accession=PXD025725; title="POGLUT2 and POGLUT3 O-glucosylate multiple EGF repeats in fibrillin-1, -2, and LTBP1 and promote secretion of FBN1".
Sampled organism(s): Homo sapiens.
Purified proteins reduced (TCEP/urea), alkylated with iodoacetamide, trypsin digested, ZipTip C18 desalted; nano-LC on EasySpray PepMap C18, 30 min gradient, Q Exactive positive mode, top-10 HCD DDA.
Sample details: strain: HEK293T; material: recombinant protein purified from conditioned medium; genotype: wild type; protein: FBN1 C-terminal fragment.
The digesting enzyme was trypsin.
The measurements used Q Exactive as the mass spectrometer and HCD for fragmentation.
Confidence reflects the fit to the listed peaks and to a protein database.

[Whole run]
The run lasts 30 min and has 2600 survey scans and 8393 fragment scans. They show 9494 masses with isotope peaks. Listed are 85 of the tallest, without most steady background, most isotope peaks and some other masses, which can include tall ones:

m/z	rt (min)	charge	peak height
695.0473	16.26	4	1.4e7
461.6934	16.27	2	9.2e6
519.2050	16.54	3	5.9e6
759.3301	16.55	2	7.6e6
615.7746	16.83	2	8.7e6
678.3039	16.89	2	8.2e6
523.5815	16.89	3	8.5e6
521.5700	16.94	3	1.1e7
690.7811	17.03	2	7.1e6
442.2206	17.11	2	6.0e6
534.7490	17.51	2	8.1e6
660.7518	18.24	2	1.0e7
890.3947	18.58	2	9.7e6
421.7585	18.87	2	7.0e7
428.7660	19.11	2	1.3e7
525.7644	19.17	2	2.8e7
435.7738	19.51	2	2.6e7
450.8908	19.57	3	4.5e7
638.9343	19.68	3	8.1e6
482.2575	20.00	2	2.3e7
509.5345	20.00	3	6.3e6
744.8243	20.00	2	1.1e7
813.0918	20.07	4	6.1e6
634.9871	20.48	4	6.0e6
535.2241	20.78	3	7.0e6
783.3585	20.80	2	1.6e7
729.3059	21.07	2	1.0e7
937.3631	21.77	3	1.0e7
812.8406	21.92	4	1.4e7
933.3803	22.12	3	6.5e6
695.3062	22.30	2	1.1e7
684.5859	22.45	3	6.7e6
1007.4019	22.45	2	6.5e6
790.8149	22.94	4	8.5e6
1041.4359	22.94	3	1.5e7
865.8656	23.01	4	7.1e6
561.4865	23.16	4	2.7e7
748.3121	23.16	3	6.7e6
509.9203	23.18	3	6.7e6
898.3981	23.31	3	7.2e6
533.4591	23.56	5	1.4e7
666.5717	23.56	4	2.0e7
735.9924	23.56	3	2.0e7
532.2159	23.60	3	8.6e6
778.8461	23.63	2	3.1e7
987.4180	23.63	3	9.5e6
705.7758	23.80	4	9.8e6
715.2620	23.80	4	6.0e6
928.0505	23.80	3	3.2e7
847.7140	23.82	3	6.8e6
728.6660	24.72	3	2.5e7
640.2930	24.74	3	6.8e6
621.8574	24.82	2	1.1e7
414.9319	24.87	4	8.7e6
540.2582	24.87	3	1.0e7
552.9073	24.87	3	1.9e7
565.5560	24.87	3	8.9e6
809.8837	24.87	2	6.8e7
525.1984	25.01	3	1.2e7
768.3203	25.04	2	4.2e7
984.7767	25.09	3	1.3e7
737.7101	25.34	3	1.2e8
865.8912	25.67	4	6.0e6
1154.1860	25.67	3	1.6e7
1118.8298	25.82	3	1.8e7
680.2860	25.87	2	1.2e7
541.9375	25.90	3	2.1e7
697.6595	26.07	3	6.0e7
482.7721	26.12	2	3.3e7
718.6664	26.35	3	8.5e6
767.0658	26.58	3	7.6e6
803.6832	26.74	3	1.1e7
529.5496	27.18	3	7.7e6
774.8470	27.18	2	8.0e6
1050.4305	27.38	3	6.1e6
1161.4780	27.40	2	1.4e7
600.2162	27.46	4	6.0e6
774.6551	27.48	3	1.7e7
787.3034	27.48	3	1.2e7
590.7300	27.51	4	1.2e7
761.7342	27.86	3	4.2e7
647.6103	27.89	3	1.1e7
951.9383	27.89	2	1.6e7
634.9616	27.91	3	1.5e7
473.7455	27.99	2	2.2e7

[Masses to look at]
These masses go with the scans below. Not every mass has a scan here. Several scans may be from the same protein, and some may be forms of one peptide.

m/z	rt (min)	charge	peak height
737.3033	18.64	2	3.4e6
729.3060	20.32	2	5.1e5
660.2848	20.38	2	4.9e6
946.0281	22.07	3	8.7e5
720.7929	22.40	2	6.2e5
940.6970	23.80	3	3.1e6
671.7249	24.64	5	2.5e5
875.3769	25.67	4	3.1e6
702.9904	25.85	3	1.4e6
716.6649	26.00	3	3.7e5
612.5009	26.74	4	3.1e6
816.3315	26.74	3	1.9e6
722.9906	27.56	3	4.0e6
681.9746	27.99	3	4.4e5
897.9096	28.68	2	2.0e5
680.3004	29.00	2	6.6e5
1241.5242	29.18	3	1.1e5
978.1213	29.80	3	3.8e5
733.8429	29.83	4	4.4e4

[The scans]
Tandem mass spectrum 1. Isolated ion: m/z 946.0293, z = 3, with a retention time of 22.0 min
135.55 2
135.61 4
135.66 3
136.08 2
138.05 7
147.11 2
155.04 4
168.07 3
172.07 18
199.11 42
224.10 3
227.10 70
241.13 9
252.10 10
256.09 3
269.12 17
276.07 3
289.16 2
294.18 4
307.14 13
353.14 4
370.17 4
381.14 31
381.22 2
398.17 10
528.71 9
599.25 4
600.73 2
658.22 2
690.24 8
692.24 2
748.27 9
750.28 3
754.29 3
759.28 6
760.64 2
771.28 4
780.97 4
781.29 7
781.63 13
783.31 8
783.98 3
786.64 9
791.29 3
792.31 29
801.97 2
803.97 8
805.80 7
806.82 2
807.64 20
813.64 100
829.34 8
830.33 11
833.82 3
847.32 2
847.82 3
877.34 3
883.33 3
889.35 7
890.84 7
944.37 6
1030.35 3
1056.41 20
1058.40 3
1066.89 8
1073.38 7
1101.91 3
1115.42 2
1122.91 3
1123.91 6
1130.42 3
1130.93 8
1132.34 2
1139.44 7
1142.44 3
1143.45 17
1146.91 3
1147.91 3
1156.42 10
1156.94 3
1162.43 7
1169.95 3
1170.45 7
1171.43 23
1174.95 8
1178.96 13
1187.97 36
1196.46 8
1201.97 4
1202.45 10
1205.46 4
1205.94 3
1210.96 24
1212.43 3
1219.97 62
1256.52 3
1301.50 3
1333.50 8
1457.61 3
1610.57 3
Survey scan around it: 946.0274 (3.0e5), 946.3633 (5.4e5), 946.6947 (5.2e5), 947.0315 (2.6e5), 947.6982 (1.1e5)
Labelled peaks: y21++ = 1219.97; y21-CH4SO++ = 1187.97; b4-NH3 = 381.14; y21-H2O++ = 1210.96; y20++ = 1171.43; y8 = 1056.41; b2 = 172.07; b3 = 269.12; y9 = 1143.45; y2 = 307.14; y6 = 830.33; b4 = 398.17; b3-NH3 = 252.10; y8++ = 528.71; a3 = 241.13; y18++ = 1073.38; y20-H2O++ = 1162.43; y20-CH4SO++ = 1139.44; y13++ = 805.80; y5 = 759.28; b2-NH3 = 155.04; a4 = 370.17; internal PPV = 294.18; y4 = 599.25; y13 = 1610.57; y12 = 1457.61; y10 = 1256.52; internal PEAC[Carbamidomethyl]YE = 750.28; y19++ = 1122.91; y1 = 147.11; internal PPVS = 381.22; imm Y = 136.08
Proposed sequence: GNPEPPVSGEM[Oxidation]DDNSLSPEAC[Carbamidomethyl]YEC[Carbamidomethyl]K + a calcium ion in place of two protons (+37.947 Da) (site open) [high]
Protein: Fibrillin-1 (FBN1, P35555)

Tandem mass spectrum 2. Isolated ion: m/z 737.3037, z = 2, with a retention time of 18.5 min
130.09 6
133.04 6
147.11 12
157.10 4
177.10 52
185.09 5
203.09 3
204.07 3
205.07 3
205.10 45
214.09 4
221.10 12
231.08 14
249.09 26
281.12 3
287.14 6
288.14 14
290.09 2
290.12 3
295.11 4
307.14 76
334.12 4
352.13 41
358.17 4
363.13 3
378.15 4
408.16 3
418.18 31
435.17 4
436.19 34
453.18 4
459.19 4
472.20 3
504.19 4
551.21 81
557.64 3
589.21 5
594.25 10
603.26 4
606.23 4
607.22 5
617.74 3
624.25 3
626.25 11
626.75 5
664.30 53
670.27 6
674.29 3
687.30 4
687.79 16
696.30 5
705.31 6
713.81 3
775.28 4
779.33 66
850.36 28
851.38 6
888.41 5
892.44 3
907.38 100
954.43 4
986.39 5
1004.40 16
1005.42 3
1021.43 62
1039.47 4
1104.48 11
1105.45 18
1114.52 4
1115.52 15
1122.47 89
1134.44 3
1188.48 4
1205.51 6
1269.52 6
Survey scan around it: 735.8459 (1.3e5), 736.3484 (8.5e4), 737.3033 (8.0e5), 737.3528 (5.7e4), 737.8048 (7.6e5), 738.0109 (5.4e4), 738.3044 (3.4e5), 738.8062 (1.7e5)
Labelled peaks: y8 = 907.38; y10 = 1122.47; y4 = 551.21; y2 = 307.14; y6 = 779.33; y9 = 1021.43; y5 = 664.30; a2 = 177.10; b2 = 205.10; b3 = 352.13; y3 = 436.19; y3-H2O = 418.18; y7 = 850.36; internal M[Oxidation]T = 249.09; y10-NH3 = 1105.45; y9-NH3 = 1004.40; internal M[Oxidation]T-H2O = 231.08; b3-CH4SO = 288.14; internal M[Oxidation]T-CO = 221.10; y1 = 147.11; y11-H2O++ = 626.25; y11-CH4SO = 1205.51; y11 = 1269.52; imm C(cam) = 133.04; p-CH4SO++ = 705.31; y1-NH3 = 130.09; b6-NH3 = 607.22; y11-NH3++ = 626.75; b6-H2O = 606.23; b4-H2O = 435.17; internal FM[Oxidation] = 295.11; b3-H2O = 334.12; b4 = 453.18; b6 = 624.25; internal M[Oxidation]TN = 363.13; y2-NH3 = 290.12
Proposed sequence: GFM[Oxidation]TNGADIDEC[Carbamidomethyl]K [very high]
Protein: Fibrillin-1 (FBN1, P35555)

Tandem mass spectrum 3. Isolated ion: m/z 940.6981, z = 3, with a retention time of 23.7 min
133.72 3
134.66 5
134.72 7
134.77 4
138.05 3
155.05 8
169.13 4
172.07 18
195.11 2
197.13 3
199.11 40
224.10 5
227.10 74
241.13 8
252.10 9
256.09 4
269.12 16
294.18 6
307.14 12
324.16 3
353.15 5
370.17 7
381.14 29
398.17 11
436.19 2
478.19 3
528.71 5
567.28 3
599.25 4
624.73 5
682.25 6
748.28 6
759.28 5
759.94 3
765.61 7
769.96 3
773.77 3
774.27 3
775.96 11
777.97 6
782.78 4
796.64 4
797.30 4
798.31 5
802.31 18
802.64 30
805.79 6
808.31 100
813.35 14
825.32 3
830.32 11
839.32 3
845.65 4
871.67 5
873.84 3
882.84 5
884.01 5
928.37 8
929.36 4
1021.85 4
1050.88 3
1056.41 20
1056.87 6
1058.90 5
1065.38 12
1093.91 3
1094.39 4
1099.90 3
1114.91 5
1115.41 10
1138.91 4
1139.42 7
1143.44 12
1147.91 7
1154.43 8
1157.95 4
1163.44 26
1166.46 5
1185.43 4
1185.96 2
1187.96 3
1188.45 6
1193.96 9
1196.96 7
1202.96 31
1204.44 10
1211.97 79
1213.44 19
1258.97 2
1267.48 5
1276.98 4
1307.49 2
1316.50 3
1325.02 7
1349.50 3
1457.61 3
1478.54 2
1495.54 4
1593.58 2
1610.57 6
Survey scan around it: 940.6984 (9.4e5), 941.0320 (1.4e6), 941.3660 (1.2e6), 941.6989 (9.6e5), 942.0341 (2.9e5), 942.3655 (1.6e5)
Labelled peaks: -
Proposed sequence: none found

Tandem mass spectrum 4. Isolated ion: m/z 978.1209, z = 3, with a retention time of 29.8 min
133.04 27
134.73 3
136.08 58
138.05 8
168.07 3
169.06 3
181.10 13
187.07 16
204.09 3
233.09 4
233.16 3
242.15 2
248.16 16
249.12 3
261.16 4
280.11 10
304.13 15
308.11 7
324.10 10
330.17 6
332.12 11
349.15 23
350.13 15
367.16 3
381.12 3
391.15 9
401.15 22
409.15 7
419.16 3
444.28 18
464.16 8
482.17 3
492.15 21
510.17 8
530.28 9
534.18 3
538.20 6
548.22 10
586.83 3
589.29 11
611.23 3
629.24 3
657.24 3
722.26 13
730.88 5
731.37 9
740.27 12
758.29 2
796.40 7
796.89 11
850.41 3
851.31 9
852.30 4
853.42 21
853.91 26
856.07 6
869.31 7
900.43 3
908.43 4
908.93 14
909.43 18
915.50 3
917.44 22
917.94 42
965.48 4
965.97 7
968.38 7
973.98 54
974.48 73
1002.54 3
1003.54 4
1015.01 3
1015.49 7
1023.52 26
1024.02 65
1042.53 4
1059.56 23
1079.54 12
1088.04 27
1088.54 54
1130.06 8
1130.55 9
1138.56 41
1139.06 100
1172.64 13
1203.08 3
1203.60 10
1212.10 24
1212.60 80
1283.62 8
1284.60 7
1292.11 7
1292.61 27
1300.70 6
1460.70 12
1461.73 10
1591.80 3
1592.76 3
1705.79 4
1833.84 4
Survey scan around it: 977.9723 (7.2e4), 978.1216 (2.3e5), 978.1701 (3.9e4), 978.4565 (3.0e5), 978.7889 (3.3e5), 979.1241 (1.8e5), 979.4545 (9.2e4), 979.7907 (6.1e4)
Labelled peaks: y20++ iso1 = 1139.06; y17++ iso1 = 974.48; imm Y = 136.08; y19++ iso1 = 1088.54; y17++ = 973.98; y16++ iso1 = 917.94; y20++ = 1138.56; imm C(cam) = 133.04; y19++ = 1088.04; y18++ = 1023.52; y15++ iso1 = 853.91; y21++ = 1212.10; y10 = 1059.56; y16++ = 917.44; b4-H2O = 492.15; y15++ = 853.42; y4 = 444.28; y16-NH3++ iso1 = 909.43; b2 = 187.07; y2 = 248.16; b3 = 350.13; y16-NH3++ = 908.93; y11 = 1172.64; b6-H2O = 740.27; y19-NH3++ = 1079.54; b3-H2O = 332.12; internal C[Carbamidomethyl]F-CO = 280.11; internal YC[Carbamidomethyl] = 324.10; y21-NH3++ = 1203.60; y10++ = 530.28; internal C[Carbamidomethyl]FT-H2O = 391.15; b4 = 510.17; y20-NH3++ = 1130.06; y22-NH3++ = 1283.62; y22++ = 1292.11; b7-H2O = 869.31; b8-H2O = 968.38; y14++ = 796.40; internal C[Carbamidomethyl]FT = 409.15; internal C[Carbamidomethyl]F = 308.11; y12 = 1300.70; internal TEV = 330.17; internal C[Carbamidomethyl]FTE = 538.20; y13++ = 730.88; y10-NH3 = 1042.53; y16-H2O++ = 908.43; y9 iso1 = 1003.54; y15 = 1705.79; y17-NH3++ = 965.48; y8 = 915.50; b2-H2O = 169.06; y21-H2O++ = 1203.08; y11++ = 586.83; a5 = 629.24; y9 = 1002.54; internal GYC[Carbamidomethyl] = 381.12; b5 = 657.24; a4 = 482.17; y18-NH3++ = 1015.01; internal QNMC[Carbamidomethyl] = 534.18; internal FT = 249.12; internal LQ = 242.15; b6 = 758.29
Proposed sequence: EGYC[Carbamidomethyl]FTEVLQNMC[Carbamidomethyl]QIGSSNRNPVTK [very high]
Protein: Fibrillin-1 (FBN1, P35555)

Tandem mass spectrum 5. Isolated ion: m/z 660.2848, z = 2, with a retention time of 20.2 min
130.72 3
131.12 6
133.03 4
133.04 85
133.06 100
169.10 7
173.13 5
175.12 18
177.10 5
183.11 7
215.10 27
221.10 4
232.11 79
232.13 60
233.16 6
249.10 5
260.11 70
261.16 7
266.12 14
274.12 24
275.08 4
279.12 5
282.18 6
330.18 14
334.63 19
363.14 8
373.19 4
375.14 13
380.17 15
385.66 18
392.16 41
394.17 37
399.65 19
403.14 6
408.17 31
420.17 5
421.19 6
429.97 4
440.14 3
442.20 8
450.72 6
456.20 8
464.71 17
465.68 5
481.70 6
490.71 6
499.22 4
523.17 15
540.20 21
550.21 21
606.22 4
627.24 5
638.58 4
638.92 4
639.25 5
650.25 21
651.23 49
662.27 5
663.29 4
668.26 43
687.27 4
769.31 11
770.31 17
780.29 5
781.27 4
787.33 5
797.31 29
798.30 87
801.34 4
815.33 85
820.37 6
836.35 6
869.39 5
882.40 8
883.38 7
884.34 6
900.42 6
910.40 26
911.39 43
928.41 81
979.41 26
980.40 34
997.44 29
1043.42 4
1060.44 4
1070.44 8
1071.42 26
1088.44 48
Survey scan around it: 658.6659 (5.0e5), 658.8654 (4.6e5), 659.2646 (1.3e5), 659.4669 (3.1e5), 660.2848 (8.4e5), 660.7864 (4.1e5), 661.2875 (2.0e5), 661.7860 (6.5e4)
Labelled peaks: y1 = 133.06; b6-NH3 = 798.30; imm C(cam) = 133.04; b6 = 815.33; b7 = 928.41; internal C[Carbamidomethyl]V-CO = 232.11; internal C[Carbamidomethyl]V = 260.11; y2 = 232.13; b5-NH3 = 651.23; b8 = 1088.44; b7-NH3 = 911.39; b5 = 668.26; y3 = 392.16; b6++ = 408.17; b6-H2O = 797.31; y2-NH3 = 215.10; b8-NH3 = 1071.42; b7-H2O = 910.40; internal LC[Carbamidomethyl] = 274.12; b4 = 540.20; b5-H2O = 650.25; internal NC[Carbamidomethyl]QF = 550.21; b6-NH3++ = 399.65; b5++ = 334.63; b7++ = 464.71; b4-NH3 = 523.17; b3 = 380.17; b2 = 266.12; y3-NH3 = 375.14; b8-H2O = 1070.44; b7-NH3++ = 456.20; b3-NH3 = 363.14; internal FL = 261.16; internal FLC[Carbamidomethyl] = 421.19; internal NC[Carbamidomethyl]Q = 403.14; a7 = 900.42; internal FL-CO = 233.16; a6 = 787.33; b2-NH3 = 249.10; a8 = 1060.44; internal LC[Carbamidomethyl]V = 373.19; internal NC[Carbamidomethyl] = 275.08
Proposed sequence: QHNC[Carbamidomethyl]QFLC[Carbamidomethyl]VN [very high]
Protein: Fibrillin-1 (FBN1, P35555) (or a close relative)

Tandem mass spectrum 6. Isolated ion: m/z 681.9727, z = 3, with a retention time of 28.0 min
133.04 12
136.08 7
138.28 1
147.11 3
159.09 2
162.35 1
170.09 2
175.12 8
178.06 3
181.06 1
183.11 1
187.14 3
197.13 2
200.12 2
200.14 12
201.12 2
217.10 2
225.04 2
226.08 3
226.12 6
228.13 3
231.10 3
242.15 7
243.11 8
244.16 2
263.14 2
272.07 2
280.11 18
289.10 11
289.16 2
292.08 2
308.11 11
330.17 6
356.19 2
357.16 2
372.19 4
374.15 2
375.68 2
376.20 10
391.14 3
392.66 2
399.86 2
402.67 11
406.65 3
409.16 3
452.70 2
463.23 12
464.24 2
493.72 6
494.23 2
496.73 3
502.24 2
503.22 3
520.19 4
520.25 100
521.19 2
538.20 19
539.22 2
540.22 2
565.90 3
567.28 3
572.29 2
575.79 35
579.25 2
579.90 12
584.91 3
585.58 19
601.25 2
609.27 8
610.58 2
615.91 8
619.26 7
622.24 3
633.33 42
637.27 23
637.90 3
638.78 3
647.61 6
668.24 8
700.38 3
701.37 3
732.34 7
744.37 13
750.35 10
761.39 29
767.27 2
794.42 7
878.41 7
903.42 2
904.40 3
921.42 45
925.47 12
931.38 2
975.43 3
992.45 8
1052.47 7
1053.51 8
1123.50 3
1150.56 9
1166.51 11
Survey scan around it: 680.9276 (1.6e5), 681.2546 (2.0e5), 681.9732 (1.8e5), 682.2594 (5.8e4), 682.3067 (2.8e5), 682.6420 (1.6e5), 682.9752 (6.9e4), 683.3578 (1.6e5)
Labelled peaks: y5 = 520.25; y8 = 921.42; y6 = 633.33; y7 = 761.39; b5 = 637.27; b4 = 538.20; a2 = 280.11; y7-NH3 = 744.37; y4 = 463.23; a1 = 133.04; b2 = 308.11; y10 = 1166.51; internal C[Carbamidomethyl]Q = 289.10; b6 = 750.35; y3 = 376.20; internal QN = 243.11; y1 = 175.12; b8 = 992.45; a5 = 609.27; y9 = 1052.47; b6-H2O = 732.34; b5-H2O = 619.26; internal LQ = 242.15; b7 = 878.41; internal TEV = 330.17; b4-H2O = 520.19; y7-H2O++ = 372.19; y8-NH3 = 904.40; b3-H2O = 391.14; b9 = 1123.50; b3 = 409.16; internal TE = 231.10; b8-NH3 = 975.43; y11-H2O++ = 638.78; y5-NH3 = 503.22; y2 = 289.16; internal QNM = 374.15; internal LQN = 356.19; internal MC[Carbamidomethyl] = 292.08; y5-H2O = 502.24; y8-H2O = 903.42; y8-NH3++ = 452.70
Proposed sequence: C[Carbamidomethyl]FTEVLQNMC[Carbamidomethyl]QIGSSNR [very high]
Protein: Fibrillin-1 (FBN1, P35555)

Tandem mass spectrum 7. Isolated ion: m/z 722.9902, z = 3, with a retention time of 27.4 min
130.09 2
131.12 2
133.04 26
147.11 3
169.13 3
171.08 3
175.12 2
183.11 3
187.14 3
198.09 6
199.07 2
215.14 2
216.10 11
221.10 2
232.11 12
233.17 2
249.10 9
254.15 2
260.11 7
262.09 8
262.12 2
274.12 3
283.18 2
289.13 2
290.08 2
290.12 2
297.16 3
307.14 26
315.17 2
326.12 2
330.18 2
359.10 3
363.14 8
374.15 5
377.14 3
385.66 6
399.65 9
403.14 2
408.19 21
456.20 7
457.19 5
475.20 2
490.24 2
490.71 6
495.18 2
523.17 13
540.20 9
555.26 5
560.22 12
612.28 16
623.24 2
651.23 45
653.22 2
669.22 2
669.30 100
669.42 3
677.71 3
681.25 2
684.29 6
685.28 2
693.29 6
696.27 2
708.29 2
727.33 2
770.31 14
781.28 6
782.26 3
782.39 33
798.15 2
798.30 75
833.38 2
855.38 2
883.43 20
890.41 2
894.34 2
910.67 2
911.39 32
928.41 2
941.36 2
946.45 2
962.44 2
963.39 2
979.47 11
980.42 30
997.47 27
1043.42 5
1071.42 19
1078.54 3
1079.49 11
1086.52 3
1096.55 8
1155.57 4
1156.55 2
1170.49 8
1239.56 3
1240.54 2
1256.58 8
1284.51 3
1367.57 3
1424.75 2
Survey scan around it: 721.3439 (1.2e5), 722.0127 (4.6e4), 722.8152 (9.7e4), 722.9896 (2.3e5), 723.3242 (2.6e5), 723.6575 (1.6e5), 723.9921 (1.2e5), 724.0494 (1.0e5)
Labelled peaks: y6 = 669.30; b6 = 798.30; b5 = 651.23; y7 = 782.39; b7 = 911.39; y9 = 997.47; imm C(cam) = 133.04; y2 = 307.14; y3 = 408.19; y8 = 883.43; b8 = 1071.42; y5 = 612.28; a6 = 770.31; b4 = 523.17; internal C[Carbamidomethyl]V-CO = 232.11; y9-H2O = 979.47; internal NT = 216.10; b2 = 249.10; internal HNC[Carbamidomethyl]Q = 540.20; b6++ = 399.65; y11 = 1256.58; b3 = 363.14; b9 = 1170.49; y10 = 1096.55; internal TC[Carbamidomethyl] = 262.09; b7++ = 456.20; internal C[Carbamidomethyl]V = 260.11; b11-H2O++ = 684.29; b6-NH3 = 781.28; internal NT-H2O = 198.09; b11++ = 693.29; internal C[Carbamidomethyl]VN = 374.15; y4 = 555.26; a8 = 1043.42; internal VNT-H2O = 297.16; y1 = 147.11; y10-H2O = 1078.54; b11-H2O = 1367.57; internal LC[Carbamidomethyl] = 274.12; y11-NH3 = 1239.56; internal TI-CO = 187.14; a2 = 221.10; a4 = 495.18; internal TI = 215.14; internal VNT = 315.17; y1-NH3 = 130.09; b5++ = 326.12; y2-H2O = 289.13; internal NC[Carbamidomethyl]Q = 403.14; y9-H2O++ = 490.24; a5 = 623.24; internal C[Carbamidomethyl]VNT = 475.20; y2-NH3 = 290.12
Proposed sequence: [Gln->pyro-Glu]-QHNC[Carbamidomethyl]QFLC[Carbamidomethyl]VNTIGGFTC[Carbamidomethyl]K [low]; or [Gln->pyro-Glu]-QHNC[Carbamidomethyl]QFLC[Carbamidomethyl]VNTLGGFTC[Carbamidomethyl]K [low]
These differ only by I and L, which have the same mass.
Protein: Fibrillin-1 (FBN1, P35555) (or a close relative)

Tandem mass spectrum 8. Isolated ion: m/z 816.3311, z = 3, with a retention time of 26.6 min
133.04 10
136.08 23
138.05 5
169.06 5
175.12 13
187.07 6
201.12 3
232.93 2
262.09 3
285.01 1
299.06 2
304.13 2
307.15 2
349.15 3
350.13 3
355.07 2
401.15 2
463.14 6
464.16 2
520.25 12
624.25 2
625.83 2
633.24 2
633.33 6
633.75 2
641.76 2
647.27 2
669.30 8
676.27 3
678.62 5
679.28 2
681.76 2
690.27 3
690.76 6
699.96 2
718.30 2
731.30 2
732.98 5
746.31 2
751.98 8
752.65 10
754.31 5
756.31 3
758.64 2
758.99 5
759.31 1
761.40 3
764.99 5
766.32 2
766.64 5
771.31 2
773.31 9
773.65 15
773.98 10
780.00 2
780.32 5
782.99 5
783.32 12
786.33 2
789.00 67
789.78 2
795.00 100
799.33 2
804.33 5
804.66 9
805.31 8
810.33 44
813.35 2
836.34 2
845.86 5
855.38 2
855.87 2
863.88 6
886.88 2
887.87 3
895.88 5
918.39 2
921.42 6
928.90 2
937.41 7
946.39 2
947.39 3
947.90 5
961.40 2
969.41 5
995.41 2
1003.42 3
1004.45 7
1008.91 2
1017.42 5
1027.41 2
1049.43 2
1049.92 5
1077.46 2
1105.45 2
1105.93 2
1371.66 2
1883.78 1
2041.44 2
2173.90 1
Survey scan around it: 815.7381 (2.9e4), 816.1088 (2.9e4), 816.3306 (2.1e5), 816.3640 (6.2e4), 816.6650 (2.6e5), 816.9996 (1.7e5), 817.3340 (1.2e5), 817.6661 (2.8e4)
Labelled peaks: p-CH4SO+++ = 795.00; p-H2O+++ = 810.33; imm Y = 136.08; y19+++ iso1 = 773.65; y1 = 175.12; y5 = 520.25; imm C(cam) = 133.04; y19+++ = 773.31; y16-CH4SO++ = 937.41; y6 = 633.33; y8 = 921.42; b2 = 187.07; y15-CH4SO++ = 863.88; b2-H2O = 169.06; y16++ = 969.41; y18+++ = 754.31; y15++ = 895.88; b3 = 350.13; y7 = 761.40; y15-H2O++ = 886.88; y14-H2O++ = 836.34; y11-NH3++ = 647.27; y17+++ = 699.96; y17++ = 1049.43
Proposed sequence: EGYC[Carbamidomethyl]FTEVLQNM[Oxidation]C[Carbamidomethyl]QIGSSNR plus a calcium ion in place of two protons (+37.947 Da), site not determined [low]
Protein: Fibrillin-1 (FBN1, P35555), if the peptide is right

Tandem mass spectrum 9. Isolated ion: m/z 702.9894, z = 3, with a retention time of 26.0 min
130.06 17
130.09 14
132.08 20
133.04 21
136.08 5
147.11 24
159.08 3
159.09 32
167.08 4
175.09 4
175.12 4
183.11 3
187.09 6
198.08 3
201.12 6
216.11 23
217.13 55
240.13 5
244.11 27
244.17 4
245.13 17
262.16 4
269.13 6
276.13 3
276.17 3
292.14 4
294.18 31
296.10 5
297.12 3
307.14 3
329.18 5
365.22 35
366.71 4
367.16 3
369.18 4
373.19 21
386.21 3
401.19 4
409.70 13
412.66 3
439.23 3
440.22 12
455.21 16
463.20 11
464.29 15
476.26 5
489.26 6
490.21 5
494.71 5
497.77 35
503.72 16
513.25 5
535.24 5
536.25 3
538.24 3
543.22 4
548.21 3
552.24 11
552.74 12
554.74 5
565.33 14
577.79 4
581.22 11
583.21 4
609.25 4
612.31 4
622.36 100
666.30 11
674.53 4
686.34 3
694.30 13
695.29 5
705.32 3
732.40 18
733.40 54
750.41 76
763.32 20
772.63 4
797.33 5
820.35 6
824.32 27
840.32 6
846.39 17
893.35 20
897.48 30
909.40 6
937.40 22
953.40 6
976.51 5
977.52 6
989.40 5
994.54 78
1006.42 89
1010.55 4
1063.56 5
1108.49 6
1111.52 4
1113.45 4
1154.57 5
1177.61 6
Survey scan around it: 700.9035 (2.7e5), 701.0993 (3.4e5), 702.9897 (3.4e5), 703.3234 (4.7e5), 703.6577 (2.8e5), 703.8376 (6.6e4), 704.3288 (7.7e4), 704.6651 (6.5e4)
Labelled peaks: -
Proposed sequence: no reliable match

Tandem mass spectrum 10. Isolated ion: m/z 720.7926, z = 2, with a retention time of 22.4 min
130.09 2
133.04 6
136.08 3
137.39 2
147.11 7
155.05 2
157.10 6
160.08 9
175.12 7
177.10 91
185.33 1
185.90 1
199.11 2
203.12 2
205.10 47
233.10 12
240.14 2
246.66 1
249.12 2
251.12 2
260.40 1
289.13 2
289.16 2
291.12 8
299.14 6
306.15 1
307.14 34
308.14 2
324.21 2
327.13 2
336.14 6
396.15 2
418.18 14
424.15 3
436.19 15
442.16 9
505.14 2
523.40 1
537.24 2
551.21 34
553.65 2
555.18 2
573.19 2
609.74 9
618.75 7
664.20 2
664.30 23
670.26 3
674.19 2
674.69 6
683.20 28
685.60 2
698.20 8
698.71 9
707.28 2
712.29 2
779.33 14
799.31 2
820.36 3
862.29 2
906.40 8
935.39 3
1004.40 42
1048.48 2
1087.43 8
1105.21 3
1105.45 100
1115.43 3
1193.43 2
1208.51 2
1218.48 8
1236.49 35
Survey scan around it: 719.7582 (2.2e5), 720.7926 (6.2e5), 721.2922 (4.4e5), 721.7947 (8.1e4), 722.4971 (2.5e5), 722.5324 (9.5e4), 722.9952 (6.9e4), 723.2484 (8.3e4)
Relative to scan 2, this peptide measures about 33.02 Da lighter. Shared peaks include scan 2's b2, y1, y2, y3, y4, y5 and y6. Shifted by that mass: scan 2's y11 to 1236.49.
Labelled peaks: y10 = 1105.45; a2 = 177.10; b2 = 205.10; y9 = 1004.40; y11 = 1236.49; y4 = 551.21; y2 = 307.14; y5 = 664.30; y3 = 436.19; y6 = 779.33; y3-H2O = 418.18; internal MT = 233.10; y11-H2O++ = 609.74; y11-H2O = 1218.48; y10-H2O = 1087.43; y11++ = 618.75; y1 = 147.11; imm C(cam) = 133.04; b3 = 336.14; y1-NH3 = 130.09; y2-H2O = 289.13; internal TN[Ammonia-loss]GA = 327.13; a3 = 308.14; internal N[Ammonia-loss]G = 155.05
Proposed sequence: GFMTN[Ammonia-loss]GADIDEC[Carbamidomethyl]K [moderate]
Protein: Fibrillin-1 (FBN1, P35555), if the peptide is right

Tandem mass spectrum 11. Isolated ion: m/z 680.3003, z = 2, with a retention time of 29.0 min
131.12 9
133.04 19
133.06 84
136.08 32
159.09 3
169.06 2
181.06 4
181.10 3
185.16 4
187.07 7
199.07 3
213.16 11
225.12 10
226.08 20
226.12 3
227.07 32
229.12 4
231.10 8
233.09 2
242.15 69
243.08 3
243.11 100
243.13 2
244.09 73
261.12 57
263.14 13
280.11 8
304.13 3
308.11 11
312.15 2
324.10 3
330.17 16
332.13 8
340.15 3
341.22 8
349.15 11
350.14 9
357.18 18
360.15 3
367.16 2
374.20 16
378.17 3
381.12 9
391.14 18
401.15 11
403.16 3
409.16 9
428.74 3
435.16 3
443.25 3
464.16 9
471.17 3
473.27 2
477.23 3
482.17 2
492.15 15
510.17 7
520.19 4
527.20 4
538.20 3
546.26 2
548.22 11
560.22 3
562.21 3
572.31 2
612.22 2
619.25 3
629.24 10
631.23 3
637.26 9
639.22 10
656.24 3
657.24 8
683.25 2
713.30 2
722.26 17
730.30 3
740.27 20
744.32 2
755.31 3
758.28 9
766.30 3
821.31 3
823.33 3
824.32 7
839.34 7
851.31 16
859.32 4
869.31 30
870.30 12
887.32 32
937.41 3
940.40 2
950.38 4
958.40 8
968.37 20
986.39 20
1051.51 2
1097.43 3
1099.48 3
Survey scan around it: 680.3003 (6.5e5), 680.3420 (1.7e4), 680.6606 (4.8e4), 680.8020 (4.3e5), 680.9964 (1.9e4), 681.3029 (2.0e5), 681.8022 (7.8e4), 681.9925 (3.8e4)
Relative to scan 4, the neutral mass is about 1572.75 Da lighter. Recurring here: scan 4's b2, b3, b4, b5 and b6.
Labelled peaks: y2-H2O = 243.11; y1 = 133.06; y2-NH3 = 244.09; internal LQ = 242.15; y2 = 261.12; imm Y = 136.08; b7 = 887.32; b7-H2O = 869.31; b8-H2O = 968.37; b6-H2O = 740.27; b8 = 986.39; imm C(cam) = 133.04; y3-NH3 = 357.18; internal C[Carbamidomethyl]FT-H2O = 391.14; internal TEV = 330.17; y3 = 374.20; b4-H2O = 492.15; internal VL = 213.16; internal C[Carbamidomethyl]F = 308.11; a5 = 629.24; b5-H2O = 639.22; b6 = 758.28; b3 = 350.14; internal GYC[Carbamidomethyl] = 381.12; internal C[Carbamidomethyl]FT = 409.16; a8 = 958.40; internal VLQ = 341.22; internal TE = 231.10; internal C[Carbamidomethyl]F-CO = 280.11; b5 = 657.24; b3-H2O = 332.13; b2 = 187.07; b4 = 510.17; internal VL-CO = 185.16; internal EV = 229.12; internal FTE = 378.17; internal FTE-H2O = 360.15; b9 = 1099.48; internal C[Carbamidomethyl]FTE = 538.20; internal TEVL = 443.25; internal YC[Carbamidomethyl] = 324.10; internal FTEV = 477.23; internal YC[Carbamidomethyl]F = 471.17; b2-H2O = 169.06; internal TEV-H2O = 312.15; a4 = 482.17; y4 = 473.27
Proposed sequence: EGYC[Carbamidomethyl]FTEVLQN [very high]
Protein: Fibrillin-1 (FBN1, P35555)

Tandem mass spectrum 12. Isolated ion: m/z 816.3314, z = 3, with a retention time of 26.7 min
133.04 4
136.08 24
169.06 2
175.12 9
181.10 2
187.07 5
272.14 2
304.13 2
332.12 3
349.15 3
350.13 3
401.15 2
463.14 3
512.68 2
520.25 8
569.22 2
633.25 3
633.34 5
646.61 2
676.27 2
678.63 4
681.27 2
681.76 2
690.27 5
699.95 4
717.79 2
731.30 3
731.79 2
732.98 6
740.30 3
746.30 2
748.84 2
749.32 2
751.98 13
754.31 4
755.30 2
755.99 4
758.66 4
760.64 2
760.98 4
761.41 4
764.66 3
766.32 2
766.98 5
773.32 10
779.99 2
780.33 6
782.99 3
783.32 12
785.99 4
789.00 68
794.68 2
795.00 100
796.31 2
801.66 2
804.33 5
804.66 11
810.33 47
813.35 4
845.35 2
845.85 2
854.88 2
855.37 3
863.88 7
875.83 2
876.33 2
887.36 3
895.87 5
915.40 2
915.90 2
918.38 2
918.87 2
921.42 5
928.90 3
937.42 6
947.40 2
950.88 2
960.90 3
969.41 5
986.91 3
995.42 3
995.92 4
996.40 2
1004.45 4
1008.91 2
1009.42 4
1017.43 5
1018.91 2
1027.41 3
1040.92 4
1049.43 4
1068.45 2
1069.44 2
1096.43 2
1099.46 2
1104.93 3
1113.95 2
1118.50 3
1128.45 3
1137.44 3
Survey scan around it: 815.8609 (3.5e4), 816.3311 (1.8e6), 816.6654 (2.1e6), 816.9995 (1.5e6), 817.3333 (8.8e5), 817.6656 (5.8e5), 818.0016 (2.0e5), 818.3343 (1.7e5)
Against scan 6, the neutral mass is about 403.08 Da heavier. Shared peaks include that scan's y1, y5, y6 and y8.
Labelled peaks: p-CH4SO+++ = 795.00; p-H2O+++ = 810.33; imm Y = 136.08; y19+++ = 773.32; y1 = 175.12; y5 = 520.25; y15-CH4SO++ = 863.88; y16-CH4SO++ = 937.42; b2 = 187.07; y17-CH4SO++ = 1017.43; y8 = 921.42; y6 = 633.34; y15++ = 895.87; y16++ = 969.41; y14-CH4SO++ = 813.35; y17+++ = 699.95; y18+++ = 754.31; imm C(cam) = 133.04; y17++ = 1049.43; y9-CH4SO = 1004.45; y17-NH3++ = 1040.92; b3 = 350.13; y15-NH3++ = 887.36; b3-H2O = 332.12; y16-NH3++ = 960.90; b9 = 1137.44; y10-CH4SO = 1118.50; y14++ iso1 = 845.85; b2-H2O = 169.06; y14++ = 845.35; y9 = 1068.45; y2-NH3 = 272.14
Proposed sequence: EGYC[Carbamidomethyl]FTEVLQNM[Oxidation]C[Carbamidomethyl]QIGSSNR with a calcium ion in place of two protons (+37.947 Da) (unlocalised) [high]
Protein: Fibrillin-1 (FBN1, P35555)

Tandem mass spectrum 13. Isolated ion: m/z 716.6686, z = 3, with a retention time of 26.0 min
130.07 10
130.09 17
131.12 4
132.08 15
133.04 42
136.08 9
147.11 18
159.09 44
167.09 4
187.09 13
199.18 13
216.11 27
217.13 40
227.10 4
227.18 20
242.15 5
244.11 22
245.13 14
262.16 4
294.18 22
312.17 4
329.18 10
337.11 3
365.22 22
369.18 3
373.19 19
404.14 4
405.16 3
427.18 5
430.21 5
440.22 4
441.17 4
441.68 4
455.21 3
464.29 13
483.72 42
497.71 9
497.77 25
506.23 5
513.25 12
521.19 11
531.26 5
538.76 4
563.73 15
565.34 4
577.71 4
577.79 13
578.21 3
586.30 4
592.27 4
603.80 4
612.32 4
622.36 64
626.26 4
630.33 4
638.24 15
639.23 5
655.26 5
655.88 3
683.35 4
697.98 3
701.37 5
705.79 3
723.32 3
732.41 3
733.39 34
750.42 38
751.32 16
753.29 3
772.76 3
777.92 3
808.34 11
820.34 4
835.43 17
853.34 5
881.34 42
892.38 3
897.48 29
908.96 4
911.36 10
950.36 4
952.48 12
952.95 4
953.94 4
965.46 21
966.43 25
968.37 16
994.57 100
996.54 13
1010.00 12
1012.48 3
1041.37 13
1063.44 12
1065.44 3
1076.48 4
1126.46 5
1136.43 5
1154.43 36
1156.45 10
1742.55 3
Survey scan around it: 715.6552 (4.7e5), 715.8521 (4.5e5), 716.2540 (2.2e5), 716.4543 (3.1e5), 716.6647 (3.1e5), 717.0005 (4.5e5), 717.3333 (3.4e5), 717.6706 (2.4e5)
Labelled peaks: y6 = 622.36; imm W = 159.09; imm C(cam) = 133.04; b7 = 881.34; y7 = 750.42; y7-NH3 = 733.39; y8 = 897.48; a2 = 216.11; y9++ = 497.77; y2 = 294.18; y3 = 365.22; b2 = 244.11; internal PFQ = 373.19; y1 = 147.11; y1-NH3 = 130.09; y10++ = 577.79; y4 = 464.29; internal GTVA = 329.18; b8++ = 497.71; a7 = 853.34; internal PFQG = 430.21; internal PFQGT = 531.26; y16++ = 952.95; b10++ = 626.26; b5 = 592.27; b7++ = 441.17; y5 = 565.34; b15++ = 892.38; internal C[Carbamidomethyl]PF = 405.16; y7-H2O = 732.41
Proposed sequence: GWGPH[Carbamidomethyl]C[Carbamidomethyl]EIC[Carbamidomethyl]PFQGTVAFK [moderate]
Protein: Fibrillin-1 (FBN1, P35555), if the peptide is right

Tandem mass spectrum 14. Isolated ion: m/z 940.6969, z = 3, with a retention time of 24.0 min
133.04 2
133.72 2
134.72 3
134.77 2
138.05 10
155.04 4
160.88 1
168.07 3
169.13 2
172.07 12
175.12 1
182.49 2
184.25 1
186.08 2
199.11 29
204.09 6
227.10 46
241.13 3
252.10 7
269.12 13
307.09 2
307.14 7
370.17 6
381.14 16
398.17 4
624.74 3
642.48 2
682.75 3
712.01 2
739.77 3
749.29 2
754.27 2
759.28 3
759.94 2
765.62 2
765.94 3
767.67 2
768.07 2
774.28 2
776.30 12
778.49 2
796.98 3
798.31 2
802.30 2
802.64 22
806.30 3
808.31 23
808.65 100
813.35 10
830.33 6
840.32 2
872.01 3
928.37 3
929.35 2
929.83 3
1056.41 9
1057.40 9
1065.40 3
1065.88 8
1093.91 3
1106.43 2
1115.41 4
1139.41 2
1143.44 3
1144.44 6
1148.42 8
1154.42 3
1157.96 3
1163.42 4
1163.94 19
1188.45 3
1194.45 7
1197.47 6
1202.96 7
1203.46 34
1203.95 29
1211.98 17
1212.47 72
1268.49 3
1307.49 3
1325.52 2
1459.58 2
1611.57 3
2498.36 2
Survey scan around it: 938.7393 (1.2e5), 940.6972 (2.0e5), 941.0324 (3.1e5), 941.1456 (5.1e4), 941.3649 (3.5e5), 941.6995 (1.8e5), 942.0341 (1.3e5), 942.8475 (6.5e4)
Labelled peaks: y21-NH3++ = 1203.46; y21++ = 1211.98; b4-NH3 = 381.14; b3 = 269.12; b2 = 172.07; y8 = 1056.41; y21-H2O++ = 1202.96; y2 = 307.14; b3-NH3 = 252.10; y6 = 830.33; a4 = 370.17; b4 = 398.17; b2-NH3 = 155.04; b11-H2O = 1115.41; y20++ = 1163.42; a3 = 241.13; y9 = 1143.44; y18++ = 1065.40; y20-H2O++ = 1154.42; y5 = 759.28; imm C(cam) = 133.04
Proposed sequence: GNPEPPVSGEMDDNSLSPEAC[Carbamidomethyl]YEC[Carbamidomethyl]K and a potassium ion in place of a proton (+37.956 Da), position not fixed by the fragments [low]
Protein: Fibrillin-1 (FBN1, P35555), if the peptide is right

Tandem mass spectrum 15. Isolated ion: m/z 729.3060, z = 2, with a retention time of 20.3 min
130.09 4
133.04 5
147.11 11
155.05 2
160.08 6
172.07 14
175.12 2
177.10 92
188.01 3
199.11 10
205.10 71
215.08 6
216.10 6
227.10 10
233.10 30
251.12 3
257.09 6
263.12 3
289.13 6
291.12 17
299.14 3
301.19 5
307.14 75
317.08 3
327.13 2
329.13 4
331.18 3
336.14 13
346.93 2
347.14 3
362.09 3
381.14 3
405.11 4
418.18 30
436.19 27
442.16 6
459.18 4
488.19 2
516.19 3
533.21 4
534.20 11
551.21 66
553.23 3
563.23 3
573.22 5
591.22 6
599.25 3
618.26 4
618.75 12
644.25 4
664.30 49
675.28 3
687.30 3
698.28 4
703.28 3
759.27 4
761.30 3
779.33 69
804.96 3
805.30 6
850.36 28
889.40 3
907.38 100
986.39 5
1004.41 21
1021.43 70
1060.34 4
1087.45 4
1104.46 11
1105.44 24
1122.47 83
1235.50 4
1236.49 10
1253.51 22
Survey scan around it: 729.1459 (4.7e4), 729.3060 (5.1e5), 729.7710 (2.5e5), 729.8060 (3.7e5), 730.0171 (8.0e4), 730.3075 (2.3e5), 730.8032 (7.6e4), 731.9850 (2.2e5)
Relative to scan 2, the neutral mass is about 16.00 Da lighter. Shared peaks include that scan's y2, y3, y4, y5, y6, y7, y9 and y10. Moved by the same mass: that scan's b3 to 336.14, y11 to 1253.51.
Labelled peaks: a2 = 177.10; y10 = 1122.47; y2 = 307.14; b2 = 205.10; y9 = 1021.43; y6 = 779.33; y4 = 551.21; y5 = 664.30; y3-H2O = 418.18; internal MT = 233.10; y7 = 850.36; y3 = 436.19; y10-NH3 = 1105.44; y11 = 1253.51; b10-H2O = 1004.41; internal NG = 172.07; b3 = 336.14; y11-NH3++ = 618.75; b5-NH3 = 534.20; y1 = 147.11; y10-H2O = 1104.46; y11-NH3 = 1236.49; internal MT-H2O = 215.08; b6-NH3 = 591.22; y2-H2O = 289.13; internal TN = 216.10; imm C(cam) = 133.04; y11-H2O++ = 618.26; internal DEC[Carbamidomethyl] = 405.11; y11-H2O = 1235.50; y1-NH3 = 130.09; internal MTN-H2O = 329.13; y10-NH3++ = 553.23; internal MTN = 347.14
Proposed sequence: GFMTNGADIDEC[Carbamidomethyl]K [very high]
Protein: Fibrillin-1 (FBN1, P35555)

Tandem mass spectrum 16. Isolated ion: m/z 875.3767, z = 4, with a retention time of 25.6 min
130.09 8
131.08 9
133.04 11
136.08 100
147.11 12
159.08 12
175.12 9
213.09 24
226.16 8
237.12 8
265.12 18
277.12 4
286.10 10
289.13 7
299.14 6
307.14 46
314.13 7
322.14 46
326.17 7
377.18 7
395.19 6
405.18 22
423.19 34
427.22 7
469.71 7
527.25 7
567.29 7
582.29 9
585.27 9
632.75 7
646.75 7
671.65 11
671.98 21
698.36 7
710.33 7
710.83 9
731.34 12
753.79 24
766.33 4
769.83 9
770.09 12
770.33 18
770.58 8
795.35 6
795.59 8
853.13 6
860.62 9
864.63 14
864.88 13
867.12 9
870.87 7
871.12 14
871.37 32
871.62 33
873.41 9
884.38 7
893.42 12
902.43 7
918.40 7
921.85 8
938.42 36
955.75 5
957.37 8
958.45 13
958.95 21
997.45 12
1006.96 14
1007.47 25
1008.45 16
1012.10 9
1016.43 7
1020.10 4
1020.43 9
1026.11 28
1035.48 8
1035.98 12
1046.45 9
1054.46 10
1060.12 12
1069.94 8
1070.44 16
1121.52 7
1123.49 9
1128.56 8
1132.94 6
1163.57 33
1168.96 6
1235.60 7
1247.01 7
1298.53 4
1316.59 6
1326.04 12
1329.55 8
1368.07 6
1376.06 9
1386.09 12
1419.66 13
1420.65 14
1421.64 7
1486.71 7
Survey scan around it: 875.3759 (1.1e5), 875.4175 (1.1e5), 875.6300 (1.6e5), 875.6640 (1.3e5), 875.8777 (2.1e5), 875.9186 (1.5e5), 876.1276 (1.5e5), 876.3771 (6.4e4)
Labelled peaks: imm Y = 136.08; y2 = 307.14; b3 = 322.14; y7 = 938.42; b4 = 423.19; y9 = 1163.57; y22+++ = 871.37; y26+++ = 1026.11; b4-H2O = 405.18; p-NH3++++ = 871.12; y1 = 147.11; b2 = 159.08; imm C(cam) = 133.04; y17++ = 1054.46; a2 = 131.08; y9++ = 582.29; y1-NH3 = 130.09; b24++ = 1329.55; y4 = 567.29; y2-H2O = 289.13; p-H2O++++ = 870.87; y7++ = 469.71; a4 = 395.19
Proposed sequence: TGYTPDITGTSC[Carbamidomethyl]VDLNEC[Carbamidomethyl]NQAPKPC[Carbamidomethyl]NFIC[Carbamidomethyl]K + a potassium ion in place of a proton (+37.956 Da) (site open) [low]
Protein: Fibrillin-1 (FBN1, P35555), if the peptide is right

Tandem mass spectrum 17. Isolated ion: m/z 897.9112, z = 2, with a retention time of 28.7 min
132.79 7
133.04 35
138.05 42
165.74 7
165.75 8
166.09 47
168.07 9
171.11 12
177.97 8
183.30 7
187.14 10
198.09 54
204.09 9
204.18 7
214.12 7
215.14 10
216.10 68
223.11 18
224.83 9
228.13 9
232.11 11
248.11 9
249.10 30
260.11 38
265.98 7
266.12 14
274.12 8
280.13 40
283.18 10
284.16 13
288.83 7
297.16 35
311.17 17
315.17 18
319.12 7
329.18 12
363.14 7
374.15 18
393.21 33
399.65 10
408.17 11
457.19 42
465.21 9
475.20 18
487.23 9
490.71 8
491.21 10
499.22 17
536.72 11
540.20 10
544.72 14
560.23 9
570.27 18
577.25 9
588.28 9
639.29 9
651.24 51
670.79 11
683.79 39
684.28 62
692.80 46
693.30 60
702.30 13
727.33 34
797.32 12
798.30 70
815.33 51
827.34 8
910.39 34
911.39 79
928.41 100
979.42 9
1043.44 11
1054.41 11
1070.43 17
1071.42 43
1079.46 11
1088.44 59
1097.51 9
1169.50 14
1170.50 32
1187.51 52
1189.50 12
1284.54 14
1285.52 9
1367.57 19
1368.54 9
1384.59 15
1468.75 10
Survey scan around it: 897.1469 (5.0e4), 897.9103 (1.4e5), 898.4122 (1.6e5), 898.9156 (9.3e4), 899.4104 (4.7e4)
Labelled peaks: b7 = 928.41; b7-NH3 = 911.39; b6-NH3 = 798.30; internal NT = 216.10; b11-NH3++ = 693.30; b8 = 1088.44; internal NT-H2O = 198.09; b9 = 1187.51; b6 = 815.33; b5-NH3 = 651.24; y1 = 166.09; b11-H2O++ = 692.80; b8-NH3 = 1071.42; y3 = 280.13; internal C[Carbamidomethyl]V = 260.11; internal VNT-H2O = 297.16; imm C(cam) = 133.04; b7-H2O = 910.39; y4 = 393.21; b2-NH3 = 249.10; y2 = 223.11; internal C[Carbamidomethyl]VNT = 475.20; internal C[Carbamidomethyl]VN = 374.15; internal VNT = 315.17; b8-H2O = 1070.43; internal NTI-H2O = 311.17; b11-H2O = 1384.59; b10-NH3 = 1284.54; b2 = 266.12; b9-H2O = 1169.50; b8++ = 544.72; internal IG = 171.11; b6-H2O = 797.32; internal NTI = 329.18; internal C[Carbamidomethyl]V-CO = 232.11; b4 = 540.20; internal TI-CO = 187.14; internal TI = 215.14; internal IGG = 228.13; b2-H2O = 248.11; internal LC[Carbamidomethyl] = 274.12; internal VN = 214.12; b3-NH3 = 363.14
Proposed sequence: QHNC[Carbamidomethyl]QFLC[Carbamidomethyl]VNTIGGF [low]; or QHNC[Carbamidomethyl]QFLC[Carbamidomethyl]VNTLGGF [low]
These differ only by I and L, which have the same mass.
Protein: Fibrillin-1 (FBN1, P35555) (or a close relative)

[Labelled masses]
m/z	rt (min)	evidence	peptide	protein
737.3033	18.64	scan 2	GFM[Oxidation]TNGADIDEC[Carbamidomethyl]K	FBN1
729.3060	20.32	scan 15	GFMTNGADIDEC[Carbamidomethyl]K	FBN1
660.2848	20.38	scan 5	QHNC[Carbamidomethyl]QFLC[Carbamidomethyl]VN	FBN1 (or a close relative)
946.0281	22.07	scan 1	GNPEPPVSGEM[Oxidation]DDNSLSPEAC[Carbamidomethyl]YEC[Carbamidomethyl]K + a calcium ion in place of two protons (+37.947 Da) (site open)	FBN1
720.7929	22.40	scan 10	GFMTN[Ammonia-loss]GADIDEC[Carbamidomethyl]K (uncertain)	FBN1, if the peptide is right
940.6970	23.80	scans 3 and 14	GNPEPPVSGEMDDNSLSPEAC[Carbamidomethyl]YEC[Carbamidomethyl]K with a potassium ion in place of a proton (+37.956 Da) (unlocalised) (only a guess)	FBN1, if the peptide is right
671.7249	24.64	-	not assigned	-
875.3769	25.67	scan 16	TGYTPDITGTSC[Carbamidomethyl]VDLNEC[Carbamidomethyl]NQAPKPC[Carbamidomethyl]NFIC[Carbamidomethyl]K with a potassium ion in place of a proton (+37.956 Da); the site is not settled (only a guess)	FBN1, if the peptide is right
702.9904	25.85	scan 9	not assigned	-
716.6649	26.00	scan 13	GWGPH[Carbamidomethyl]C[Carbamidomethyl]EIC[Carbamidomethyl]PFQGTVAFK (uncertain)	FBN1, if the peptide is right
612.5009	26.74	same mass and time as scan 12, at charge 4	EGYC[Carbamidomethyl]FTEVLQNM[Oxidation]C[Carbamidomethyl]QIGSSNR and a calcium ion in place of two protons (+37.947 Da), position not fixed by the fragments	FBN1
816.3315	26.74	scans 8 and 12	EGYC[Carbamidomethyl]FTEVLQNM[Oxidation]C[Carbamidomethyl]QIGSSNR plus a calcium ion in place of two protons (+37.947 Da), site not determined	FBN1
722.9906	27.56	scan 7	[Gln->pyro-Glu]-QHNC[Carbamidomethyl]QFLC[Carbamidomethyl]VNTIGGFTC[Carbamidomethyl]K (I or L uncertain)	FBN1 (or a close relative)
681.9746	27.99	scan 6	C[Carbamidomethyl]FTEVLQNMC[Carbamidomethyl]QIGSSNR	FBN1
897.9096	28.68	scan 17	QHNC[Carbamidomethyl]QFLC[Carbamidomethyl]VNTIGGF (I or L uncertain)	FBN1 (or a close relative)
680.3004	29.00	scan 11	EGYC[Carbamidomethyl]FTEVLQN	FBN1
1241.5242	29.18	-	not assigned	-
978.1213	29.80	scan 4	EGYC[Carbamidomethyl]FTEVLQNMC[Carbamidomethyl]QIGSSNRNPVTK	FBN1
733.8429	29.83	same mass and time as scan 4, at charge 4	EGYC[Carbamidomethyl]FTEVLQNMC[Carbamidomethyl]QIGSSNRNPVTK	FBN1

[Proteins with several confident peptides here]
- Scans 1, 2, 4, 5, 6, 7, 11, 12, 15 and 17: 9 peptides of Fibrillin-1 (FBN1, P35555). These scans cover residues 2336-2360, 2395-2407, 2493-2510 and 2695-2719 of its 2871 residues. 3 of the peptides could also come from a close relative. Scans 8, 10, 13, 14 and 16 may belong here too.